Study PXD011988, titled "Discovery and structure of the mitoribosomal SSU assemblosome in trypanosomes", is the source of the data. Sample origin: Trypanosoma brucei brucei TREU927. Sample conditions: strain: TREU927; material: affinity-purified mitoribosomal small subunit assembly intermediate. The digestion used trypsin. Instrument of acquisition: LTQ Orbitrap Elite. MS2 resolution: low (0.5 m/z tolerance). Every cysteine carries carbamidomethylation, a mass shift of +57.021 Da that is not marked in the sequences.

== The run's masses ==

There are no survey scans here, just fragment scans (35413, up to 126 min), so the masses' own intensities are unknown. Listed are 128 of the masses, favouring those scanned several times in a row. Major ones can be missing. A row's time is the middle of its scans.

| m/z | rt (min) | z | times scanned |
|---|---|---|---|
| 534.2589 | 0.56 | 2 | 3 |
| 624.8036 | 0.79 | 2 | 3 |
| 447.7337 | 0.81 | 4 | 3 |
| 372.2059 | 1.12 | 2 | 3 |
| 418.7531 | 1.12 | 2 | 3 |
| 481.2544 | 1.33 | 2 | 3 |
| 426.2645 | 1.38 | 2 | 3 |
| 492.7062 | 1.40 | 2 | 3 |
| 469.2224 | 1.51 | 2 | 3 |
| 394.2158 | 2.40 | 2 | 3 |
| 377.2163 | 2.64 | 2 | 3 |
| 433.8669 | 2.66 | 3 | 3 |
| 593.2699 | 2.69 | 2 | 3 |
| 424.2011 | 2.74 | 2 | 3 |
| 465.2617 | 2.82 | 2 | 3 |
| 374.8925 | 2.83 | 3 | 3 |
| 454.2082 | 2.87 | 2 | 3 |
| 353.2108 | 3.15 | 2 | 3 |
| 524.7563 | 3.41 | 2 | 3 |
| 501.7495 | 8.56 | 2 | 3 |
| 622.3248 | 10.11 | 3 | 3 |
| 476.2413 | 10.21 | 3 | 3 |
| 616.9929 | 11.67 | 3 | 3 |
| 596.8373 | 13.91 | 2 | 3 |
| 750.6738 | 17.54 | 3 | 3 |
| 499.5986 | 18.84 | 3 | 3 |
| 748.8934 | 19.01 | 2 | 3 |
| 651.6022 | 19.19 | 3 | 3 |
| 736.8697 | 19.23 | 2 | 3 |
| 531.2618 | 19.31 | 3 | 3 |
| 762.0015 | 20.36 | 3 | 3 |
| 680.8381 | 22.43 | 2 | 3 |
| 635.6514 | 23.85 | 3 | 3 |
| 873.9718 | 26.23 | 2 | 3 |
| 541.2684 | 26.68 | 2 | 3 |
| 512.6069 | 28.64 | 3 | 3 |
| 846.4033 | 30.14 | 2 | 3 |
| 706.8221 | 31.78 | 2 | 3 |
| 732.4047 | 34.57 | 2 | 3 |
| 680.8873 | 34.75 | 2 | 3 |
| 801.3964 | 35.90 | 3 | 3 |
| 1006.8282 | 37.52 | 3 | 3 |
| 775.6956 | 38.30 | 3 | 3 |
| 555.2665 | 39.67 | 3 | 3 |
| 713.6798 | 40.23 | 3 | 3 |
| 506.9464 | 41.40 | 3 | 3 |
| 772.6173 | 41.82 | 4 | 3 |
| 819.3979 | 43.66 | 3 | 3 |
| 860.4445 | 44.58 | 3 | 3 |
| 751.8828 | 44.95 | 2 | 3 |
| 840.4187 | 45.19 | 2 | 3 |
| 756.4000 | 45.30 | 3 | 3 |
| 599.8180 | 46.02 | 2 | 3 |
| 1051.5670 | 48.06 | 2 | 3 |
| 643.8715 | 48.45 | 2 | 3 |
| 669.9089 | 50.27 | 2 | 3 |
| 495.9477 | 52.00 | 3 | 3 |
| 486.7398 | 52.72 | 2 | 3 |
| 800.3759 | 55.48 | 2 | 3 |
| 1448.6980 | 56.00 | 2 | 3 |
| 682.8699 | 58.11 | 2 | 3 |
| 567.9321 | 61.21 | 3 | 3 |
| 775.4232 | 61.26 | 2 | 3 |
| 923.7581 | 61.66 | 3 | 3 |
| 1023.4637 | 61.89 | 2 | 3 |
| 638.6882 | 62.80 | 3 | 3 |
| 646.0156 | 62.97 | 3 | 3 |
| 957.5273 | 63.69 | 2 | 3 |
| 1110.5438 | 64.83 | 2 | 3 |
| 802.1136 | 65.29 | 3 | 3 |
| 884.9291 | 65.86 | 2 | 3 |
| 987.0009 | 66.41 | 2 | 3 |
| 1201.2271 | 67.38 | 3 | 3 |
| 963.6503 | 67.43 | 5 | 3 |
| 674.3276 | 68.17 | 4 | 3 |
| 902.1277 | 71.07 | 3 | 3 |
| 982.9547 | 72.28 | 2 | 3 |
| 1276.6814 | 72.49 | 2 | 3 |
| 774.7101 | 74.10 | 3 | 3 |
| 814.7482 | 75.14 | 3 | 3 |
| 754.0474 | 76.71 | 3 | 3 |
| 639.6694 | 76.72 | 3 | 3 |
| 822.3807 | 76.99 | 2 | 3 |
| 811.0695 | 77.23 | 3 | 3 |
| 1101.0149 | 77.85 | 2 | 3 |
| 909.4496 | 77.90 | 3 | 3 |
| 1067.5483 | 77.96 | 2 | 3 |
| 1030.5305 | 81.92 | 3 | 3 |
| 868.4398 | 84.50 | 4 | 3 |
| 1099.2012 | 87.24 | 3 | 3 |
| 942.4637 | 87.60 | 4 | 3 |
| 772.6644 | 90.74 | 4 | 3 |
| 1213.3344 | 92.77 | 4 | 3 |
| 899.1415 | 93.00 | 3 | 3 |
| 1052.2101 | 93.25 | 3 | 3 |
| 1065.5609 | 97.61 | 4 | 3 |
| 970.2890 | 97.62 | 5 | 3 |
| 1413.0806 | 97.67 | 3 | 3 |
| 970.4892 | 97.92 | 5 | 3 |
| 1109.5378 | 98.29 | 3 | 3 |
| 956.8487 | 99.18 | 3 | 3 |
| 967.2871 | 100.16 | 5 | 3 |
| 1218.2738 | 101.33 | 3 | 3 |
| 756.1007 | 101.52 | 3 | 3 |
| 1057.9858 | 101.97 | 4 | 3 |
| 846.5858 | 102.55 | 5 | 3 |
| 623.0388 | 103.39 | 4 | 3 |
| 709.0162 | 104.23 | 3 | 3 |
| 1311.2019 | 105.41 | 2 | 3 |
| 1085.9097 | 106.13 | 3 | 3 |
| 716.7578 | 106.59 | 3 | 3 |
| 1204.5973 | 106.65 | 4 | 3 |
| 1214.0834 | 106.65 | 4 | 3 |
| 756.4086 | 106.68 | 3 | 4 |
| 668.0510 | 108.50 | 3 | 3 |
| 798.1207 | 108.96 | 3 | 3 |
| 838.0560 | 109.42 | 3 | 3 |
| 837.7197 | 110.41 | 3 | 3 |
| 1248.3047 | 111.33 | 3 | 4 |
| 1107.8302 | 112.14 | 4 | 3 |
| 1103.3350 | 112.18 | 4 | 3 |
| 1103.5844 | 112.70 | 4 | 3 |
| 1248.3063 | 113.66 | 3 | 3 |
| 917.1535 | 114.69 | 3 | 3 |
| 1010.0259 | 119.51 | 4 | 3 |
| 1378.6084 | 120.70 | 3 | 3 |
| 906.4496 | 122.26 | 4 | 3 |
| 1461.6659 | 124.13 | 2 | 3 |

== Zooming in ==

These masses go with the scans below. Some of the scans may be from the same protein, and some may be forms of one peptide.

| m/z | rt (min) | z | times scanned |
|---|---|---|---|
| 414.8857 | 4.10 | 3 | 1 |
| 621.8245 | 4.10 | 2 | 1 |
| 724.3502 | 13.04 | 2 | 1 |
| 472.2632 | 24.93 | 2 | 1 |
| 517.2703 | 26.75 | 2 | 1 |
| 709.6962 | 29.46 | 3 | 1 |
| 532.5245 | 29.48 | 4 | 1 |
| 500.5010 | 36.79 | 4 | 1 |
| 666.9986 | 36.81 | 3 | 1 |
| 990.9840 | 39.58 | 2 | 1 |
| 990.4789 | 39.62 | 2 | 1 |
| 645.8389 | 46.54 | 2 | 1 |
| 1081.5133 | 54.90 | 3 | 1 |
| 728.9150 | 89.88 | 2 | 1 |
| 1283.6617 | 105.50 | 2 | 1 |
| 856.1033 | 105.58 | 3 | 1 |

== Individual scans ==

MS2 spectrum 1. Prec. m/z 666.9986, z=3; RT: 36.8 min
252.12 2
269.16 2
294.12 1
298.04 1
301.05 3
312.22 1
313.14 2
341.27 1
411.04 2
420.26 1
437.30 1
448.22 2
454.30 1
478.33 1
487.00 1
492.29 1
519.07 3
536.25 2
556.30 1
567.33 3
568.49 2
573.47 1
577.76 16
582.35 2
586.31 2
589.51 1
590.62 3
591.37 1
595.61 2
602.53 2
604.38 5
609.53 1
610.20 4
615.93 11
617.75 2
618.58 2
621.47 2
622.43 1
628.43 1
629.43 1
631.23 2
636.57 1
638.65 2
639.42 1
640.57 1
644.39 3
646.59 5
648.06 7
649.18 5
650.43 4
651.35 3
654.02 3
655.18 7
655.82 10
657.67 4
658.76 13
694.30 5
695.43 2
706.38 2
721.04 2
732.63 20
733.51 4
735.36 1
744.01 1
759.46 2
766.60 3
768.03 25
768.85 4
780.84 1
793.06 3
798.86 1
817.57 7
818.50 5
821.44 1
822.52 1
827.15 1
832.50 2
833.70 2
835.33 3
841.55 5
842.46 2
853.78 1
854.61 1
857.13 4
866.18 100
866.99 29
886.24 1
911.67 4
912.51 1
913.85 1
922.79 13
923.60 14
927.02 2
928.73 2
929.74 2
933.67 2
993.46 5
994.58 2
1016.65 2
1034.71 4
Fragment annotation: {"646.59": "y11²⁺", "732.63": "y13²⁺ +GD", "768.03": "y14²⁺ +A", "866.18": "y16²⁺ +PV", "577.76": "y16³⁺", "922.79": "y17²⁺ +N", "615.93": "y17³⁺", "536.25": "b6", "766.60": "b15²⁺", "927.02": "b18²⁺ +HAL", "448.22": "b5-NH3"}
Best hit: GPNPVAGDTAFHYFGHALK, 99%

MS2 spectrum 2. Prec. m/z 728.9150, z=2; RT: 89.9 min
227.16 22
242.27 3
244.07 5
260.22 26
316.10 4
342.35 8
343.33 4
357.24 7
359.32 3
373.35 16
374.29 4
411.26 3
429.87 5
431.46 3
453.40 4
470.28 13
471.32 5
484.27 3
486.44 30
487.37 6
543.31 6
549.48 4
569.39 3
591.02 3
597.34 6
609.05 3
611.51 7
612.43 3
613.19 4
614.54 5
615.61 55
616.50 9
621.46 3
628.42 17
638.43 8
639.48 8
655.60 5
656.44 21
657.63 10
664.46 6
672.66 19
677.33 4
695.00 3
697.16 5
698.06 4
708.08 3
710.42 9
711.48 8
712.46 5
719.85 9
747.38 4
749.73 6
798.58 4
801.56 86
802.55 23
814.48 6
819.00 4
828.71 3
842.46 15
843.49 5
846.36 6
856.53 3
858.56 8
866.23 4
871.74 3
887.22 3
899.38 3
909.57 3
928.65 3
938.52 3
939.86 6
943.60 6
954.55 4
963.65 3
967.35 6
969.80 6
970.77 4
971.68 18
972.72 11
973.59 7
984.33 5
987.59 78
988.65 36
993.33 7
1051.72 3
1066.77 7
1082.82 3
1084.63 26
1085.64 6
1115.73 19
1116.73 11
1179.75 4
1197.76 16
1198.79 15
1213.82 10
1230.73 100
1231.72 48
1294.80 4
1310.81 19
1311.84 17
Fragment annotation: {"260.22": "y2 +LK", "373.35": "y3 +L", "486.44": "y4 +L", "615.61": "y5 +E", "801.56": "y6 +W", "987.59": "y7 +W", "1115.73": "y8 +Q", "1230.73": "y9 +D", "672.66": "y10²⁺ +L", "227.16": "b2 +LL", "342.35": "b3 +D", "470.28": "b4 +Q", "656.44": "b5 +W", "842.46": "b6 +W", "1084.63": "b8 +EL", "1197.76": "b9 +L", "1310.81": "b10 +L", "242.27": "y2-H2O", "453.40": "b4-NH3", "638.43": "b5-H2O", "639.48": "b5-NH3", "954.55": "b7-NH3", "1179.75": "b9-H2O", "628.42": "a5", "814.48": "a6", "719.85": "p-H2O²⁺", "374.29": "y3 iso1", "471.32": "b4 iso1", "487.37": "y4 iso1", "616.50": "y5 iso1", "657.63": "b5 iso1", "802.55": "y6 iso1", "843.49": "b6 iso1", "988.65": "y7 iso1", "1085.64": "b8 iso1", "1116.73": "y8 iso1", "1231.72": "y9 iso1", "1311.84": "b10 iso1"}
Best hit: LLDQWWELLLK, 99%

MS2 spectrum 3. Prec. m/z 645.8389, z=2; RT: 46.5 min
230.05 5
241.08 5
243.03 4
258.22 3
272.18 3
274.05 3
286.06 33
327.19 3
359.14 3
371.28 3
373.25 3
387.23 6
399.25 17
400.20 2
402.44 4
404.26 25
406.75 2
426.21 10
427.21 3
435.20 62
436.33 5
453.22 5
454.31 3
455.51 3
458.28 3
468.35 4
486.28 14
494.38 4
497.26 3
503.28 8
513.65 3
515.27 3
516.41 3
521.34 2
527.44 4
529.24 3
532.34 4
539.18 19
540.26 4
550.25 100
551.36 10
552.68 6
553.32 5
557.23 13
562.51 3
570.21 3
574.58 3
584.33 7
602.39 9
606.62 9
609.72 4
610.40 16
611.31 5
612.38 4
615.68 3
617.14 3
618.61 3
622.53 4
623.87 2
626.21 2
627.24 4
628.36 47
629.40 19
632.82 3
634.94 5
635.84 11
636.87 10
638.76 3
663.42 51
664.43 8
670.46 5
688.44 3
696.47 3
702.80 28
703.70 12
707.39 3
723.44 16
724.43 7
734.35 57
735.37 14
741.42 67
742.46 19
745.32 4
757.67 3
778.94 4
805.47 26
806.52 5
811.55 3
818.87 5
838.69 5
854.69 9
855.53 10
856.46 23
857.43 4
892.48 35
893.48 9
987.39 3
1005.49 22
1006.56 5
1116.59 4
Fragment annotation: {"435.20": "y3 +PYR", "550.25": "y4 +D", "663.42": "y5 +L", "734.35": "y6 +A", "805.47": "y7 +A", "892.48": "y8 +S", "1005.49": "y9 +L", "286.06": "b3 +DAV", "399.25": "b4 +L", "486.28": "b5 +S", "557.23": "b6 +A", "628.36": "b7 +A", "741.42": "b8 +L", "856.46": "b9 +D", "1116.59": "b11 +PY", "468.35": "b5-H2O", "610.40": "b7-H2O", "723.44": "b8-H2O", "258.22": "a3", "371.28": "a4", "458.28": "a5", "400.20": "b4 iso1", "436.33": "y3 iso1", "551.36": "y4 iso1", "611.31": "b7-H2O iso1", "629.40": "b7 iso1", "664.43": "y5 iso1", "724.43": "b8-H2O iso1", "735.37": "y6 iso1", "742.46": "b8 iso1", "806.52": "y7 iso1", "857.43": "b9 iso1", "893.48": "y8 iso1", "1006.56": "y9 iso1"}
Best hit: DAVLSAALDPYR, 99%

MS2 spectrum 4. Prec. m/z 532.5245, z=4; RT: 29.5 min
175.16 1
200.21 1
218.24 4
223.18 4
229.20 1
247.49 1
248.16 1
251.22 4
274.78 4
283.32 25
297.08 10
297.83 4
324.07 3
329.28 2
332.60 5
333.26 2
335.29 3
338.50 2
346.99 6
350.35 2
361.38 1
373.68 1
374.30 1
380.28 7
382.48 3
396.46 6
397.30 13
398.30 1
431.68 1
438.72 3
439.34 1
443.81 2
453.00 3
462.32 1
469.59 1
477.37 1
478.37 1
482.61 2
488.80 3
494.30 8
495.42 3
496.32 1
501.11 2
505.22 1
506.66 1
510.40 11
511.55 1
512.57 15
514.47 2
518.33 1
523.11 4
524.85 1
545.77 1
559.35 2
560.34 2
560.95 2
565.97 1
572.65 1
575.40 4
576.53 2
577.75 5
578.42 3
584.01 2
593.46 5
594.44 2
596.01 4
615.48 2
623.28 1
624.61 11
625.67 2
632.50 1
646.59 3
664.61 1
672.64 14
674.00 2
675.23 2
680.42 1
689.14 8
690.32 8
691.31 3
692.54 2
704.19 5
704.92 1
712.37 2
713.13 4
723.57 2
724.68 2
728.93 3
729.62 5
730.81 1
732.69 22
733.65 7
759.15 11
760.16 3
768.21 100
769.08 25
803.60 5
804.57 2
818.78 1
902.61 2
Fragment annotation: {"672.64": "y6", "596.01": "y10²⁺", "732.69": "y13²⁺ +GDT", "768.21": "y14²⁺ +A", "512.57": "y14³⁺", "283.32": "b3 +KGP", "397.30": "b4 +N", "494.30": "b5 +P", "593.46": "b6 +V", "297.08": "b6²⁺", "578.42": "b12²⁺", "759.15": "y14-H2O²⁺", "380.28": "b4-NH3", "575.40": "b6-H2O", "398.30": "b4 iso1", "495.42": "b5 iso1", "594.44": "b6 iso1"}
Best hit: KGPNPVAGDTAFHYFGHALK, 99%

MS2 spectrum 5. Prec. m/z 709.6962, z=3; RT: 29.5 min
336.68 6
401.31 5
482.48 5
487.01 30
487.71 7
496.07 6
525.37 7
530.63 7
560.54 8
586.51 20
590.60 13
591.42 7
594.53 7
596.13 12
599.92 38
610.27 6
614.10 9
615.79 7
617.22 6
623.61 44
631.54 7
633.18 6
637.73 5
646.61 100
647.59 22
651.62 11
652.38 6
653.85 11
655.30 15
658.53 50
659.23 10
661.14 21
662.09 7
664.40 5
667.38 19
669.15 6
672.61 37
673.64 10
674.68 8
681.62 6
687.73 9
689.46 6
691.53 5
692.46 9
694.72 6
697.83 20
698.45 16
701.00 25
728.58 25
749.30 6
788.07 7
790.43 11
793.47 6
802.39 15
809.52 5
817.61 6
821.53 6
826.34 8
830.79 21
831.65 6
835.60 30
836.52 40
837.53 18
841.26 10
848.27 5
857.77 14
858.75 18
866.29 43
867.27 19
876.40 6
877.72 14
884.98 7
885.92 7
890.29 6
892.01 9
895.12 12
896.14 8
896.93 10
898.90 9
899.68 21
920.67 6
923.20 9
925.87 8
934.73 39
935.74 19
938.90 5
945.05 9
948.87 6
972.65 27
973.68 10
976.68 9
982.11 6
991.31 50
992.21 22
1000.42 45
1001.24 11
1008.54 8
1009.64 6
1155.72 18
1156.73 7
Relative to scan 1, this peptide measures about 128.09 Da heavier. Recurring here: that scan's y11²⁺, y16²⁺ and y17²⁺. Moved by the same mass, divided by the ion's charge: that scan's b6 to 664.40 (b7 here), b15²⁺ to 830.79 (b16²⁺ here), b18²⁺ to 991.31 (b19²⁺ here).
Fragment annotation: {"525.37": "y5", "672.61": "y6 +F", "835.60": "y7 +Y", "972.65": "y8 +H", "487.01": "y8²⁺", "560.54": "y9²⁺ +F", "596.13": "y10²⁺ +A", "646.61": "y11²⁺ +T", "866.29": "y16²⁺", "923.20": "y17²⁺ +N", "1000.42": "y19²⁺ +GP", "667.38": "y19³⁺", "664.40": "b7", "836.52": "b9 +GD", "1008.54": "b11 +TA", "1155.72": "b12 +F", "728.58": "b14²⁺ +HY", "802.39": "b15²⁺ +F", "830.79": "b16²⁺ +G", "898.90": "b17²⁺ +H", "599.92": "b17³⁺", "934.73": "b18²⁺ +A", "623.61": "b18³⁺", "991.31": "b19²⁺ +L", "673.64": "y6 iso1", "837.53": "b9 iso1", "973.68": "y8 iso1", "1009.64": "b11 iso1", "1156.73": "b12 iso1"}
Best hit: KGPNPVAGDTAFHYFGHALK, 99%

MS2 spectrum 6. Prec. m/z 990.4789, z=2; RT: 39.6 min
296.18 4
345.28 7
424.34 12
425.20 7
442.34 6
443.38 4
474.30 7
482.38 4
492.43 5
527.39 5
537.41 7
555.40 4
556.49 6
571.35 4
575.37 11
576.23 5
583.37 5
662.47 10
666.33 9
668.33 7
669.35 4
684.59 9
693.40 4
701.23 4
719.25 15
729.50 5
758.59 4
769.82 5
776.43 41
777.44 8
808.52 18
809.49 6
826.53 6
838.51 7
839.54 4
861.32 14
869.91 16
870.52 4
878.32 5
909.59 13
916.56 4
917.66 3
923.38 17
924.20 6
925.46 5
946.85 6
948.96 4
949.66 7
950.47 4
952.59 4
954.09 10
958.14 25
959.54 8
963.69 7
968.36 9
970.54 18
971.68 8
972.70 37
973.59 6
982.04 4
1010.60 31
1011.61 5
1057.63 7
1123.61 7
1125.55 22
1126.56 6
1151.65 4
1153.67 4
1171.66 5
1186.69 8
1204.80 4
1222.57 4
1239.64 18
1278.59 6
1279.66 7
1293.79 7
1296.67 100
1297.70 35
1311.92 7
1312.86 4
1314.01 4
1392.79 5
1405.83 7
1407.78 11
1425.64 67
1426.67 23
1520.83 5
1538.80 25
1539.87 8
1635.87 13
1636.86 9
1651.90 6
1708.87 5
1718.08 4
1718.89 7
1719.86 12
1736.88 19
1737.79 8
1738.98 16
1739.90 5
Fragment annotation: {"345.28": "y3 +TPK", "474.30": "y4 +E", "575.37": "y5 +T", "662.47": "y6 +S", "719.25": "y7 +G", "776.43": "y8 +G", "923.38": "y9 +F", "1010.60": "y10 +S", "1125.55": "y11 +D", "1239.64": "y12 +N", "1296.67": "y13 +G", "1425.64": "y14 +E", "1538.80": "y15 +L", "1651.90": "y16 +L", "826.53": "y16²⁺", "1738.98": "y17 +S", "869.91": "y17²⁺", "442.34": "b4", "555.40": "b5 +L", "684.59": "b6 +E", "970.54": "b9 +GND", "1057.63": "b10 +S", "1204.80": "b11 +F", "1405.83": "b14 +GGS", "1635.87": "b16 +TE", "1736.88": "b17 +T", "1222.57": "y12-NH3", "1278.59": "y13-H2O", "1279.66": "y13-NH3", "1520.83": "y15-H2O", "424.34": "b4-H2O", "537.41": "b5-H2O", "666.33": "b6-H2O", "838.51": "b8-NH3", "952.59": "b9-H2O", "1186.69": "b11-H2O", "1718.89": "b17-H2O", "1719.86": "b17-NH3", "527.39": "a5", "1708.87": "a17", "576.23": "y5 iso1", "777.44": "y8 iso1", "839.54": "b8-NH3 iso1", "924.20": "y9 iso1", "971.68": "b9 iso1", "1011.61": "y10 iso1", "1126.56": "y11 iso1", "1297.70": "y13 iso1", "1426.67": "y14 iso1", "1539.87": "y15 iso1", "1636.86": "b16 iso1", "1737.79": "b17 iso1", "1739.90": "y17 iso1"}
Best hit: LQSLLEGNDSFGGSTETPK, 99%

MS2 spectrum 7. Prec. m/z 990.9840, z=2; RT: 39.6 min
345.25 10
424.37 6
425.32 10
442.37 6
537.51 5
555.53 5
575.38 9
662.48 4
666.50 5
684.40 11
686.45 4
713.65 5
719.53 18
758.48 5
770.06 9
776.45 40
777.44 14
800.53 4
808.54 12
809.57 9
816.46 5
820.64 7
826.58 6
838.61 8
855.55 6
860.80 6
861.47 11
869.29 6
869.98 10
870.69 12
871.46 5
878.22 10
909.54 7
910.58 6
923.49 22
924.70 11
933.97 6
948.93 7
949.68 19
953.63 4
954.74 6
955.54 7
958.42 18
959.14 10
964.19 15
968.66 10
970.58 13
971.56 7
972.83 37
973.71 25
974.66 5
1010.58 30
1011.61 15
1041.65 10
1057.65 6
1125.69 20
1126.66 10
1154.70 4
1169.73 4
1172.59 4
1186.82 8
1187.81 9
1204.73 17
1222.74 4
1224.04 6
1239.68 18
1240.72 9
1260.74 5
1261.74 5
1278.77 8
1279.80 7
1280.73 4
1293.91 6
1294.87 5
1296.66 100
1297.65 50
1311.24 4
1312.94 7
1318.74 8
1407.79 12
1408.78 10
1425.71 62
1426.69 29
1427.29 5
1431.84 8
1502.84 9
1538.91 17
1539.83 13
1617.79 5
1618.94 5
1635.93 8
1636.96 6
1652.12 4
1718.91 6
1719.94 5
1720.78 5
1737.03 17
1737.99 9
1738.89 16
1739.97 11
Fragment annotation: {"345.25": "y3 +TPK", "575.38": "y5 +TE", "662.48": "y6 +S", "719.53": "y7 +G", "776.45": "y8 +G", "923.49": "y9 +F", "1010.58": "y10 +S", "1125.69": "y11 +D", "1239.68": "y12 +N", "1296.66": "y13 +G", "1425.71": "y14 +E", "1538.91": "y15 +L", "770.06": "y15²⁺", "826.58": "y16²⁺ +L", "1738.89": "y17 +S", "869.98": "y17²⁺", "442.37": "b4", "555.53": "b5 +L", "684.40": "b6 +E", "855.55": "b8 +GN", "970.58": "b9 +D", "1057.65": "b10 +S", "1204.73": "b11 +F", "1261.74": "b12 +G", "1318.74": "b13 +G", "1635.93": "b16 +STE", "1737.03": "b17 +T", "758.48": "y8-H2O", "1278.77": "y13-H2O", "1407.79": "y14-H2O", "424.37": "b4-H2O", "425.32": "b4-NH3", "537.51": "b5-H2O", "666.50": "b6-H2O", "838.61": "b8-NH3", "953.63": "b9-NH3", "1186.82": "b11-H2O", "1617.79": "b16-H2O", "1718.91": "b17-H2O", "777.44": "y8 iso1", "971.56": "b9 iso1", "1011.61": "y10 iso1", "1126.66": "y11 iso1", "1240.72": "y12 iso1", "1279.80": "y13-H2O iso1", "1297.65": "y13 iso1", "1408.78": "y14-H2O iso1", "1426.69": "y14 iso1", "1539.83": "y15 iso1", "1636.96": "b16 iso1", "1737.99": "b17 iso1", "1739.97": "y17 iso1"}
Best hit: LQSLLEGNDSFGGSTETPK as its M+1 isotope, 99%

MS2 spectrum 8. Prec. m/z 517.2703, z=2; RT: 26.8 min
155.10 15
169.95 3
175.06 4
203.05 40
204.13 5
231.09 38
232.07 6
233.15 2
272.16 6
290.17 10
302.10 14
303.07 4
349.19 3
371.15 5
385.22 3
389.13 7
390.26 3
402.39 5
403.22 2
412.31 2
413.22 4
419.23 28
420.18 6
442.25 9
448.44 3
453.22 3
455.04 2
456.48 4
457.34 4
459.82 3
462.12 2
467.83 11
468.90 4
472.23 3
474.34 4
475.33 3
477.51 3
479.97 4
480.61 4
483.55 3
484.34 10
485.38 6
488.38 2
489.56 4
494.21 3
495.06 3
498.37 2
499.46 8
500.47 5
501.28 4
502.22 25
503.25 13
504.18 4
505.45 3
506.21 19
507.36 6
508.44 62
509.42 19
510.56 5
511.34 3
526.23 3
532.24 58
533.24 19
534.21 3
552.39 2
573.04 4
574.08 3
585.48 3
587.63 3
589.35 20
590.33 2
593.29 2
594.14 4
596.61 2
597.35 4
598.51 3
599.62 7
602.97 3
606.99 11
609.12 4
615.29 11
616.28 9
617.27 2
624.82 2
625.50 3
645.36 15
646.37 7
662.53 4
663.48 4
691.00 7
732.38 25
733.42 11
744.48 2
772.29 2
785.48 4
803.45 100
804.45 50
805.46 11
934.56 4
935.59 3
Fragment annotation: {"175.06": "y1 +R", "290.17": "y2 +D", "419.23": "y3 +E", "532.24": "y4 +L", "645.36": "y5 +L", "732.38": "y6 +S", "803.45": "y7 +A", "467.83": "y8²⁺ +M", "231.09": "b2 +VM", "302.10": "b3 +A", "389.13": "b4 +S", "502.22": "b5 +L", "615.29": "b6 +L", "744.48": "b7 +E", "272.16": "y2-H2O", "371.15": "b4-H2O", "484.34": "b5-H2O", "597.35": "b6-H2O", "203.05": "a2", "508.44": "p-H2O²⁺", "420.18": "y3 iso1", "533.24": "y4 iso1", "646.37": "y5 iso1", "733.42": "y6 iso1", "804.45": "y7 iso1"}
Best hit: VMASLLEDR, 99%

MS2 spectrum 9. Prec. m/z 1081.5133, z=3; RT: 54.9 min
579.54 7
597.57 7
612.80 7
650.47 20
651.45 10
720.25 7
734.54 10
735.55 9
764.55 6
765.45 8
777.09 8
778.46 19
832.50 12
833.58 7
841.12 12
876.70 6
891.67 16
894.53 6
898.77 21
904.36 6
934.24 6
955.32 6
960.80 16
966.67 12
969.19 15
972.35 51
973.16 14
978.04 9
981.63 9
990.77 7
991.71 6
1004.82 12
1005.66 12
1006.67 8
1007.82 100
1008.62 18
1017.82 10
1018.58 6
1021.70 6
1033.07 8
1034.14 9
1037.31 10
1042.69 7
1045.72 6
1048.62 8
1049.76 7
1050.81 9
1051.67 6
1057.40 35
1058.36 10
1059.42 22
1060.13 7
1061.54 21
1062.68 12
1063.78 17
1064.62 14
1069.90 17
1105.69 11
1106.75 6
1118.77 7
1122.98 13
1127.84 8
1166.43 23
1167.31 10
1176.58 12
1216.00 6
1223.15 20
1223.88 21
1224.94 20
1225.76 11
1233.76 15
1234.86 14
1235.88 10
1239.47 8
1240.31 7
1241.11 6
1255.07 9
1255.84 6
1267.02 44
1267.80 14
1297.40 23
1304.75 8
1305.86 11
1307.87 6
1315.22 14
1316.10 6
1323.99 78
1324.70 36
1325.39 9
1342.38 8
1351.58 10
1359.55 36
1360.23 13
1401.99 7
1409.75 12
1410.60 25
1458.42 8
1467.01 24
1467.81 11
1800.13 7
Fragment annotation: {"778.46": "y8", "891.67": "y9 +I", "990.77": "y10 +V", "1127.84": "y11 +H", "720.25": "y14²⁺ +DVP", "777.09": "y15²⁺ +N", "841.12": "y16²⁺ +Q", "898.77": "y17²⁺ +D", "972.35": "y18²⁺ +F", "1007.82": "y19²⁺ +A", "1057.40": "y20²⁺ +V", "1122.98": "y21²⁺ +M", "1166.43": "y22²⁺ +S", "1223.15": "y23²⁺ +N", "1267.02": "y24²⁺ +S", "1359.55": "y26²⁺ +AN", "1409.75": "y27²⁺ +T", "1467.01": "y28²⁺ +N", "597.57": "b5", "960.80": "b17²⁺", "1176.58": "b21²⁺", "579.54": "b5-H2O", "981.63": "b9-H2O", "1324.70": "b25-H2O²⁺", "1323.99": "y13 or y25²⁺"}
Best hit: YFNTANSNSMVAFDQNDVPHVIGSGSLTTR, 99%

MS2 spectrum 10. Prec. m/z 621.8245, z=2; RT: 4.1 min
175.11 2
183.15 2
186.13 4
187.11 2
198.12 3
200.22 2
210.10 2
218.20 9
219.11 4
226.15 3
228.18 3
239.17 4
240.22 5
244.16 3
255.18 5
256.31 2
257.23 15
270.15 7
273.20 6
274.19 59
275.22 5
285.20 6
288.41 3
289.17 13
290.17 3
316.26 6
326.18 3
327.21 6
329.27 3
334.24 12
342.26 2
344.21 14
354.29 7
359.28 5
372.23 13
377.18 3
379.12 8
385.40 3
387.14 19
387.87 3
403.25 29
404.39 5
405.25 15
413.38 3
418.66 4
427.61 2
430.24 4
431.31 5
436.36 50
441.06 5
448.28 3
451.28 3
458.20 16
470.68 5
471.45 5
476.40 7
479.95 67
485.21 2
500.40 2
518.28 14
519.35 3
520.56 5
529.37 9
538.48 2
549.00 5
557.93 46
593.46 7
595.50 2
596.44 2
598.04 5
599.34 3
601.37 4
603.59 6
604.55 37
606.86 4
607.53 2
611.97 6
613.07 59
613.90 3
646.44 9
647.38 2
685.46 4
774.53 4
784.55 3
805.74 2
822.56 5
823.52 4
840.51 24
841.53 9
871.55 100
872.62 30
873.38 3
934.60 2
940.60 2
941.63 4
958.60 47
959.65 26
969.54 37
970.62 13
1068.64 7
Fragment annotation: {"175.11": "y1 +R", "274.19": "y2 +V", "403.25": "y3 +E", "518.28": "y4 +D", "646.44": "y5 +K", "774.53": "y6 +Q", "871.55": "y7 +P", "436.36": "y7²⁺", "958.60": "y8 +S", "479.95": "y8²⁺", "529.37": "y9²⁺ +V", "557.93": "y10²⁺ +G", "186.13": "b3 +GAG", "285.20": "b4 +V", "372.23": "b5 +S", "840.51": "b9", "969.54": "b10 +E", "1068.64": "b11 +V", "940.60": "y8-H2O", "451.28": "b6-H2O", "822.56": "b9-H2O", "344.21": "a5", "257.23": "a4 or y2-NH3", "613.07": "p-H2O²⁺", "404.39": "y3 iso1", "519.35": "y4 iso1", "647.38": "y5 iso1", "841.53": "b9 iso1", "872.62": "y7 iso1", "959.65": "y8 iso1", "970.62": "b10 iso1"}
Best hit: GAGVSPQKDEVR, 99%

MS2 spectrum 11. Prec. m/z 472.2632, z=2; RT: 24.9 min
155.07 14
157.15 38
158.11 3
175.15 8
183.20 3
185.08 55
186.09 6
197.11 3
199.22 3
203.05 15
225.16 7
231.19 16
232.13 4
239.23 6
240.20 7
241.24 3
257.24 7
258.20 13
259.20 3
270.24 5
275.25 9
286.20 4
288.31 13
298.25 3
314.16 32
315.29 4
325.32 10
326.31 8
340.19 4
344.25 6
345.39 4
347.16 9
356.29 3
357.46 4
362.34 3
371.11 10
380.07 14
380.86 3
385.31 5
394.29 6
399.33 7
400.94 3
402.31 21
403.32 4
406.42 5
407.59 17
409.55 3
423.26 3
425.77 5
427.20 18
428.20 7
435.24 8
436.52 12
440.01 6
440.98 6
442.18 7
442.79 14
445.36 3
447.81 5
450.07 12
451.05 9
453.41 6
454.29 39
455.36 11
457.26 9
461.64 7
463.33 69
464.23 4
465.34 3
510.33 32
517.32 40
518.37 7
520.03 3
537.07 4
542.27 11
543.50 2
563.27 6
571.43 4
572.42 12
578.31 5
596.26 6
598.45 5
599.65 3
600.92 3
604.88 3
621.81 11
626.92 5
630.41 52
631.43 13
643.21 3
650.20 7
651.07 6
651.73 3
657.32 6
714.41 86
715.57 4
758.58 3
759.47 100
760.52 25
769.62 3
Fragment annotation: {"175.15": "y1 +R", "288.31": "y2 +L", "402.31": "y4 +GG", "517.32": "y5 +D", "630.41": "y6 +L", "759.47": "y7 +E", "185.08": "b2 +AI", "314.16": "b3 +E", "427.20": "b4 +L", "542.27": "b5 +D", "270.24": "y2-H2O", "385.31": "y4-NH3", "157.15": "a2", "286.20": "a3", "463.33": "p-H2O²⁺", "403.32": "y4 iso1", "428.20": "b4 iso1", "518.37": "y5 iso1", "631.43": "y6 iso1", "760.52": "y7 iso1"}
Best hit: AIELDGGLR, 99%

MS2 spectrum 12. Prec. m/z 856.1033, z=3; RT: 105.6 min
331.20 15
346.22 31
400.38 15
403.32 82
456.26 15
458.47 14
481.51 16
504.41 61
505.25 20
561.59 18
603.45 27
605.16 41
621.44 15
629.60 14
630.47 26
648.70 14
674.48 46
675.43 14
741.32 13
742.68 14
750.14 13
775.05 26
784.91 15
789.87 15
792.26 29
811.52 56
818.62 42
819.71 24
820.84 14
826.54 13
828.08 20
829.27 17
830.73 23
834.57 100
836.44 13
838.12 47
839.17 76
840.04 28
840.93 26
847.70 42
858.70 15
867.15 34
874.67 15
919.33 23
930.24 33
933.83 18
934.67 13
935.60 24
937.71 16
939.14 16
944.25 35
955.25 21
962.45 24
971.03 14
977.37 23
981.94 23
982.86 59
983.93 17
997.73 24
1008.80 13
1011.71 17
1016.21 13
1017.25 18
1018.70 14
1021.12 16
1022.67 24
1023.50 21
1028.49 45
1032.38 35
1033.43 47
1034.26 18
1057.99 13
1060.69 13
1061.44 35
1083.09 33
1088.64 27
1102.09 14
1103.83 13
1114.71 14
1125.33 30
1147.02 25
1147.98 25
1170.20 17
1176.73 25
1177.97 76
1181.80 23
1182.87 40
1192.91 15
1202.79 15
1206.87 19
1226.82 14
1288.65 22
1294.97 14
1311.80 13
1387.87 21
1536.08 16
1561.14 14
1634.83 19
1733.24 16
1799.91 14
Fragment annotation: {"346.22": "y4", "403.32": "y5 +G", "603.45": "y7 +VT", "674.48": "y8 +A", "834.57": "y9 +C", "981.94": "y19²⁺", "1088.64": "y21²⁺ +IT", "605.16": "b6", "1288.65": "b12", "1387.87": "b13 +V", "867.15": "b16²⁺ +FVV", "982.86": "b18²⁺ +CA", "1147.02": "b22²⁺", "504.41": "y6 or b5"}
Best hit: GEGFITPELWSAVFVVCAVTGAAGK, 99%

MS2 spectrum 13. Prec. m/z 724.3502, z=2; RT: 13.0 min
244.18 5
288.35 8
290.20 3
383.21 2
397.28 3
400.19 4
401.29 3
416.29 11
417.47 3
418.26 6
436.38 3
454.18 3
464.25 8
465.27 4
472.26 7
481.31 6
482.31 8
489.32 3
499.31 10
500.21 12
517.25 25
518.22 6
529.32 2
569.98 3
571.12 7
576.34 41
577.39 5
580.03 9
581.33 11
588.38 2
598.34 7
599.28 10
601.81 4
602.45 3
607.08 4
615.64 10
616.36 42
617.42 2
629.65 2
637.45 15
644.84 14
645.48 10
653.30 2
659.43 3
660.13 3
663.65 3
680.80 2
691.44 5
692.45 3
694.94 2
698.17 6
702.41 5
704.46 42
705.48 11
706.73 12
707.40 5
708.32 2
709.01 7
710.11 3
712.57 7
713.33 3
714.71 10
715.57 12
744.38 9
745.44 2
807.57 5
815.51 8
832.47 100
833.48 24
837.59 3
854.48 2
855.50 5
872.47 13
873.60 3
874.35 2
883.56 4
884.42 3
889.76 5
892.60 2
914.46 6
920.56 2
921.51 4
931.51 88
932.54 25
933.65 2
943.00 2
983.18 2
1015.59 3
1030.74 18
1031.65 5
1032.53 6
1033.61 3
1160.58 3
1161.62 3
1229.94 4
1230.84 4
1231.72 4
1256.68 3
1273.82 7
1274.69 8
Fragment annotation: {"288.35": "y2 +LR", "416.29": "y3 +Q", "576.34": "y4 +C", "704.46": "y5 +Q", "832.47": "y6 +Q", "931.51": "y7 +V", "1030.74": "y8 +V", "580.03": "y9²⁺ +Q", "637.45": "y10²⁺ +D", "290.20": "b3 +SSD", "418.26": "b4 +Q", "517.25": "b5 +V", "616.36": "b6 +V", "744.38": "b7 +Q", "872.47": "b8 +Q", "1032.53": "b9 +C", "1160.58": "b10 +Q", "914.46": "y7-NH3", "400.19": "b4-H2O", "499.31": "b5-H2O", "500.21": "b5-NH3", "598.34": "b6-H2O", "599.28": "b6-NH3", "854.48": "b8-H2O", "855.50": "b8-NH3", "489.32": "a5", "588.38": "a6", "715.57": "p-H2O²⁺", "417.47": "y3 iso1", "518.22": "b5 iso1", "577.39": "y4 iso1", "617.42": "b6 iso1", "705.48": "y5 iso1", "745.44": "b7 iso1", "833.48": "y6 iso1", "873.60": "b8 iso1", "932.54": "y7 iso1", "1031.65": "y8 iso1", "1033.61": "b9 iso1"}
Best hit: SSDQVVQQCQLR, 99%

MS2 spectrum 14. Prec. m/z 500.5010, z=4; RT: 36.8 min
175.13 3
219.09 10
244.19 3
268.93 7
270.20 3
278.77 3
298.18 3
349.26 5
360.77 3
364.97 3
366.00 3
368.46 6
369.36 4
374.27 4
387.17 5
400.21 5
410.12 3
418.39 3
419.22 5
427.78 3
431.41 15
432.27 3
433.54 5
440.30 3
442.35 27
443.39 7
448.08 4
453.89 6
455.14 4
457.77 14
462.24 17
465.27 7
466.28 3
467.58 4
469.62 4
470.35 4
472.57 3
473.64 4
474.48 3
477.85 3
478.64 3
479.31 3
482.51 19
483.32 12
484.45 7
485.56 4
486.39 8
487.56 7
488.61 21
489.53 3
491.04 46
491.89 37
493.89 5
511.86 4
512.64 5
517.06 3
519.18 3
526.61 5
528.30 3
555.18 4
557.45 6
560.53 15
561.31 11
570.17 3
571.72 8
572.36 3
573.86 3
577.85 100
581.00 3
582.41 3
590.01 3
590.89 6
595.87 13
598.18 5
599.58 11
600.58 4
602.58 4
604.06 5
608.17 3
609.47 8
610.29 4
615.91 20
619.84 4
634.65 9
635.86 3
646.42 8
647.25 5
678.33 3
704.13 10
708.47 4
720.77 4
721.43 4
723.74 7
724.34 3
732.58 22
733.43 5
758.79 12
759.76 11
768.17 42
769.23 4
Same neutral mass as scan 1, in a different charge state and at about the same time. The peaks in common include scan 1's y11²⁺, y13²⁺, y14²⁺, y16³⁺ and y17³⁺.
Fragment annotation: {"560.53": "y9²⁺", "595.87": "y10²⁺ +A", "646.42": "y11²⁺ +T", "431.41": "y11³⁺", "704.13": "y12²⁺ +D", "732.58": "y13²⁺ +G", "488.61": "y13³⁺", "768.17": "y14²⁺ +A", "577.85": "y16³⁺ +PV", "615.91": "y17³⁺ +N", "465.27": "b5", "466.28": "b5 iso1"}
Best hit: GPNPVAGDTAFHYFGHALK, 99%

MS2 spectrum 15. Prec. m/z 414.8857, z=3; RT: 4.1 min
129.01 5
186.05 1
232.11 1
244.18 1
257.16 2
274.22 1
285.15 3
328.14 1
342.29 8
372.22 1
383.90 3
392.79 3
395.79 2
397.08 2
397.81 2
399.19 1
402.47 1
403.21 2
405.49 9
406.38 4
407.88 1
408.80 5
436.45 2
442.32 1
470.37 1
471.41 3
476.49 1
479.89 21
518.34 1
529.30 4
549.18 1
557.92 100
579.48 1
The same neutral mass as scan 10, at another charge and at about the same time. Shared peaks include scan 10's b4, y8²⁺, y9²⁺ and y10²⁺.
Fragment annotation: {"479.89": "y8²⁺", "529.30": "y9²⁺ +V", "557.92": "y10²⁺ +G", "129.01": "b2 +GA", "285.15": "b4 +GV"}
Best hit: GAGVSPQKDEVR, 99%

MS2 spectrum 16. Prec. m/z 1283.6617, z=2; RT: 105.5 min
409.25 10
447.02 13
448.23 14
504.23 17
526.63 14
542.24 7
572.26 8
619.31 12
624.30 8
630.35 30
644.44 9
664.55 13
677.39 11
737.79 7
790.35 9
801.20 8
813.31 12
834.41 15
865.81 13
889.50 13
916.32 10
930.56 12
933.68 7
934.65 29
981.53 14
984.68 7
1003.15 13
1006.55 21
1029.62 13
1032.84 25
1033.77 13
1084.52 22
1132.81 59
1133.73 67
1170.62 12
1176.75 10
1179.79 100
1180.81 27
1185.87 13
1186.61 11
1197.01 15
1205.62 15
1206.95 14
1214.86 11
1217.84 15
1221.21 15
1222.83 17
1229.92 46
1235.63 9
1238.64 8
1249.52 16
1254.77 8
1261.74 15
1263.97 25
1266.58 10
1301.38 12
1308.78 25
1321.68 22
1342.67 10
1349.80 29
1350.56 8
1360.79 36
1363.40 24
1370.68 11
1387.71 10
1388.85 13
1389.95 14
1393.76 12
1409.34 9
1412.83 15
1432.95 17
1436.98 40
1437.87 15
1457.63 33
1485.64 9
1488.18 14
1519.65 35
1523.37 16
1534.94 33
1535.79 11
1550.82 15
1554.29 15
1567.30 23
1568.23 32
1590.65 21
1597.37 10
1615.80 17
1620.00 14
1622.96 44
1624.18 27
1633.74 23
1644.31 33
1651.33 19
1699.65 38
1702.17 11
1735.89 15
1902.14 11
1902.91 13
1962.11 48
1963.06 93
Fragment annotation: {"834.41": "y9", "933.68": "y10 +V", "1032.84": "y11 +V", "1179.79": "y12 +F", "1349.80": "y14 +AV", "1436.98": "y15 +S", "1622.96": "y16 +W", "1735.89": "y17 +L", "1962.11": "y19 +PE", "1217.84": "b11", "1387.71": "b13 +AV", "1534.94": "b14 +F", "1261.74": "y13-NH3", "1615.80": "b15-H2O", "504.23": "b5 or y6", "1033.77": "y11 iso1", "1180.81": "y12 iso1", "1437.87": "y15 iso1", "1535.79": "b14 iso1"}
Best hit: GEGFITPELWSAVFVVCAVTGAAGK, 90%

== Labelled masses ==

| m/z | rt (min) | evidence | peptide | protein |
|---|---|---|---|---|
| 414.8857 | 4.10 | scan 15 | GAGVSPQKDEVR | Uncharacterized protein (Q583V6) |
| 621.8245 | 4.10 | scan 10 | GAGVSPQKDEVR | Uncharacterized protein (Q583V6) |
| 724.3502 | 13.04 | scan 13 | SSDQVVQQCQLR | Uncharacterized protein (Q583V6) |
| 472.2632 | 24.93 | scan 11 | AIELDGGLR | Uncharacterized protein (Q583V6) |
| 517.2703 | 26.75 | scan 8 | VMASLLEDR | Uncharacterized protein (Q583V6) |
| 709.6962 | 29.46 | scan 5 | KGPNPVAGDTAFHYFGHALK | Uncharacterized protein (Q583V6) |
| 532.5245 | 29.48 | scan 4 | KGPNPVAGDTAFHYFGHALK | Uncharacterized protein (Q583V6) |
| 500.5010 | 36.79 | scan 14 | GPNPVAGDTAFHYFGHALK | Uncharacterized protein (Q583V6) |
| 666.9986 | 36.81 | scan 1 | GPNPVAGDTAFHYFGHALK | Uncharacterized protein (Q583V6) |
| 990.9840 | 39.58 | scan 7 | LQSLLEGNDSFGGSTETPK as its M+1 isotope | Uncharacterized protein (Q583V6) |
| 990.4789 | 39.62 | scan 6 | LQSLLEGNDSFGGSTETPK | Uncharacterized protein (Q583V6) |
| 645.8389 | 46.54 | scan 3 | DAVLSAALDPYR | Uncharacterized protein (Q583V6) |
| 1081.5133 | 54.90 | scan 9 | YFNTANSNSMVAFDQNDVPHVIGSGSLTTR | Uncharacterized protein (Q583V6) |
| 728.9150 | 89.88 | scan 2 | LLDQWWELLLK | Uncharacterized protein (Q583V6) |
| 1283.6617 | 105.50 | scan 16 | GEGFITPELWSAVFVVCAVTGAAGK | Uncharacterized protein (Q583V6) |
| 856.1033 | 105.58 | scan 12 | GEGFITPELWSAVFVVCAVTGAAGK | Uncharacterized protein (Q583V6) |

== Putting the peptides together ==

- Scans 1, 2, 3, 4, 5, 6, 7, 8, 9, 10, 11, 12, 13, 14, 15 and 16: 11 peptides of Uncharacterized protein (Tb04.2H8.1250, Q583V6). These scans cover residues 42-53, 62-70, 76-87, 90-108, 184-203, 206-241, 274-315 and 326-334 of its 569 residues.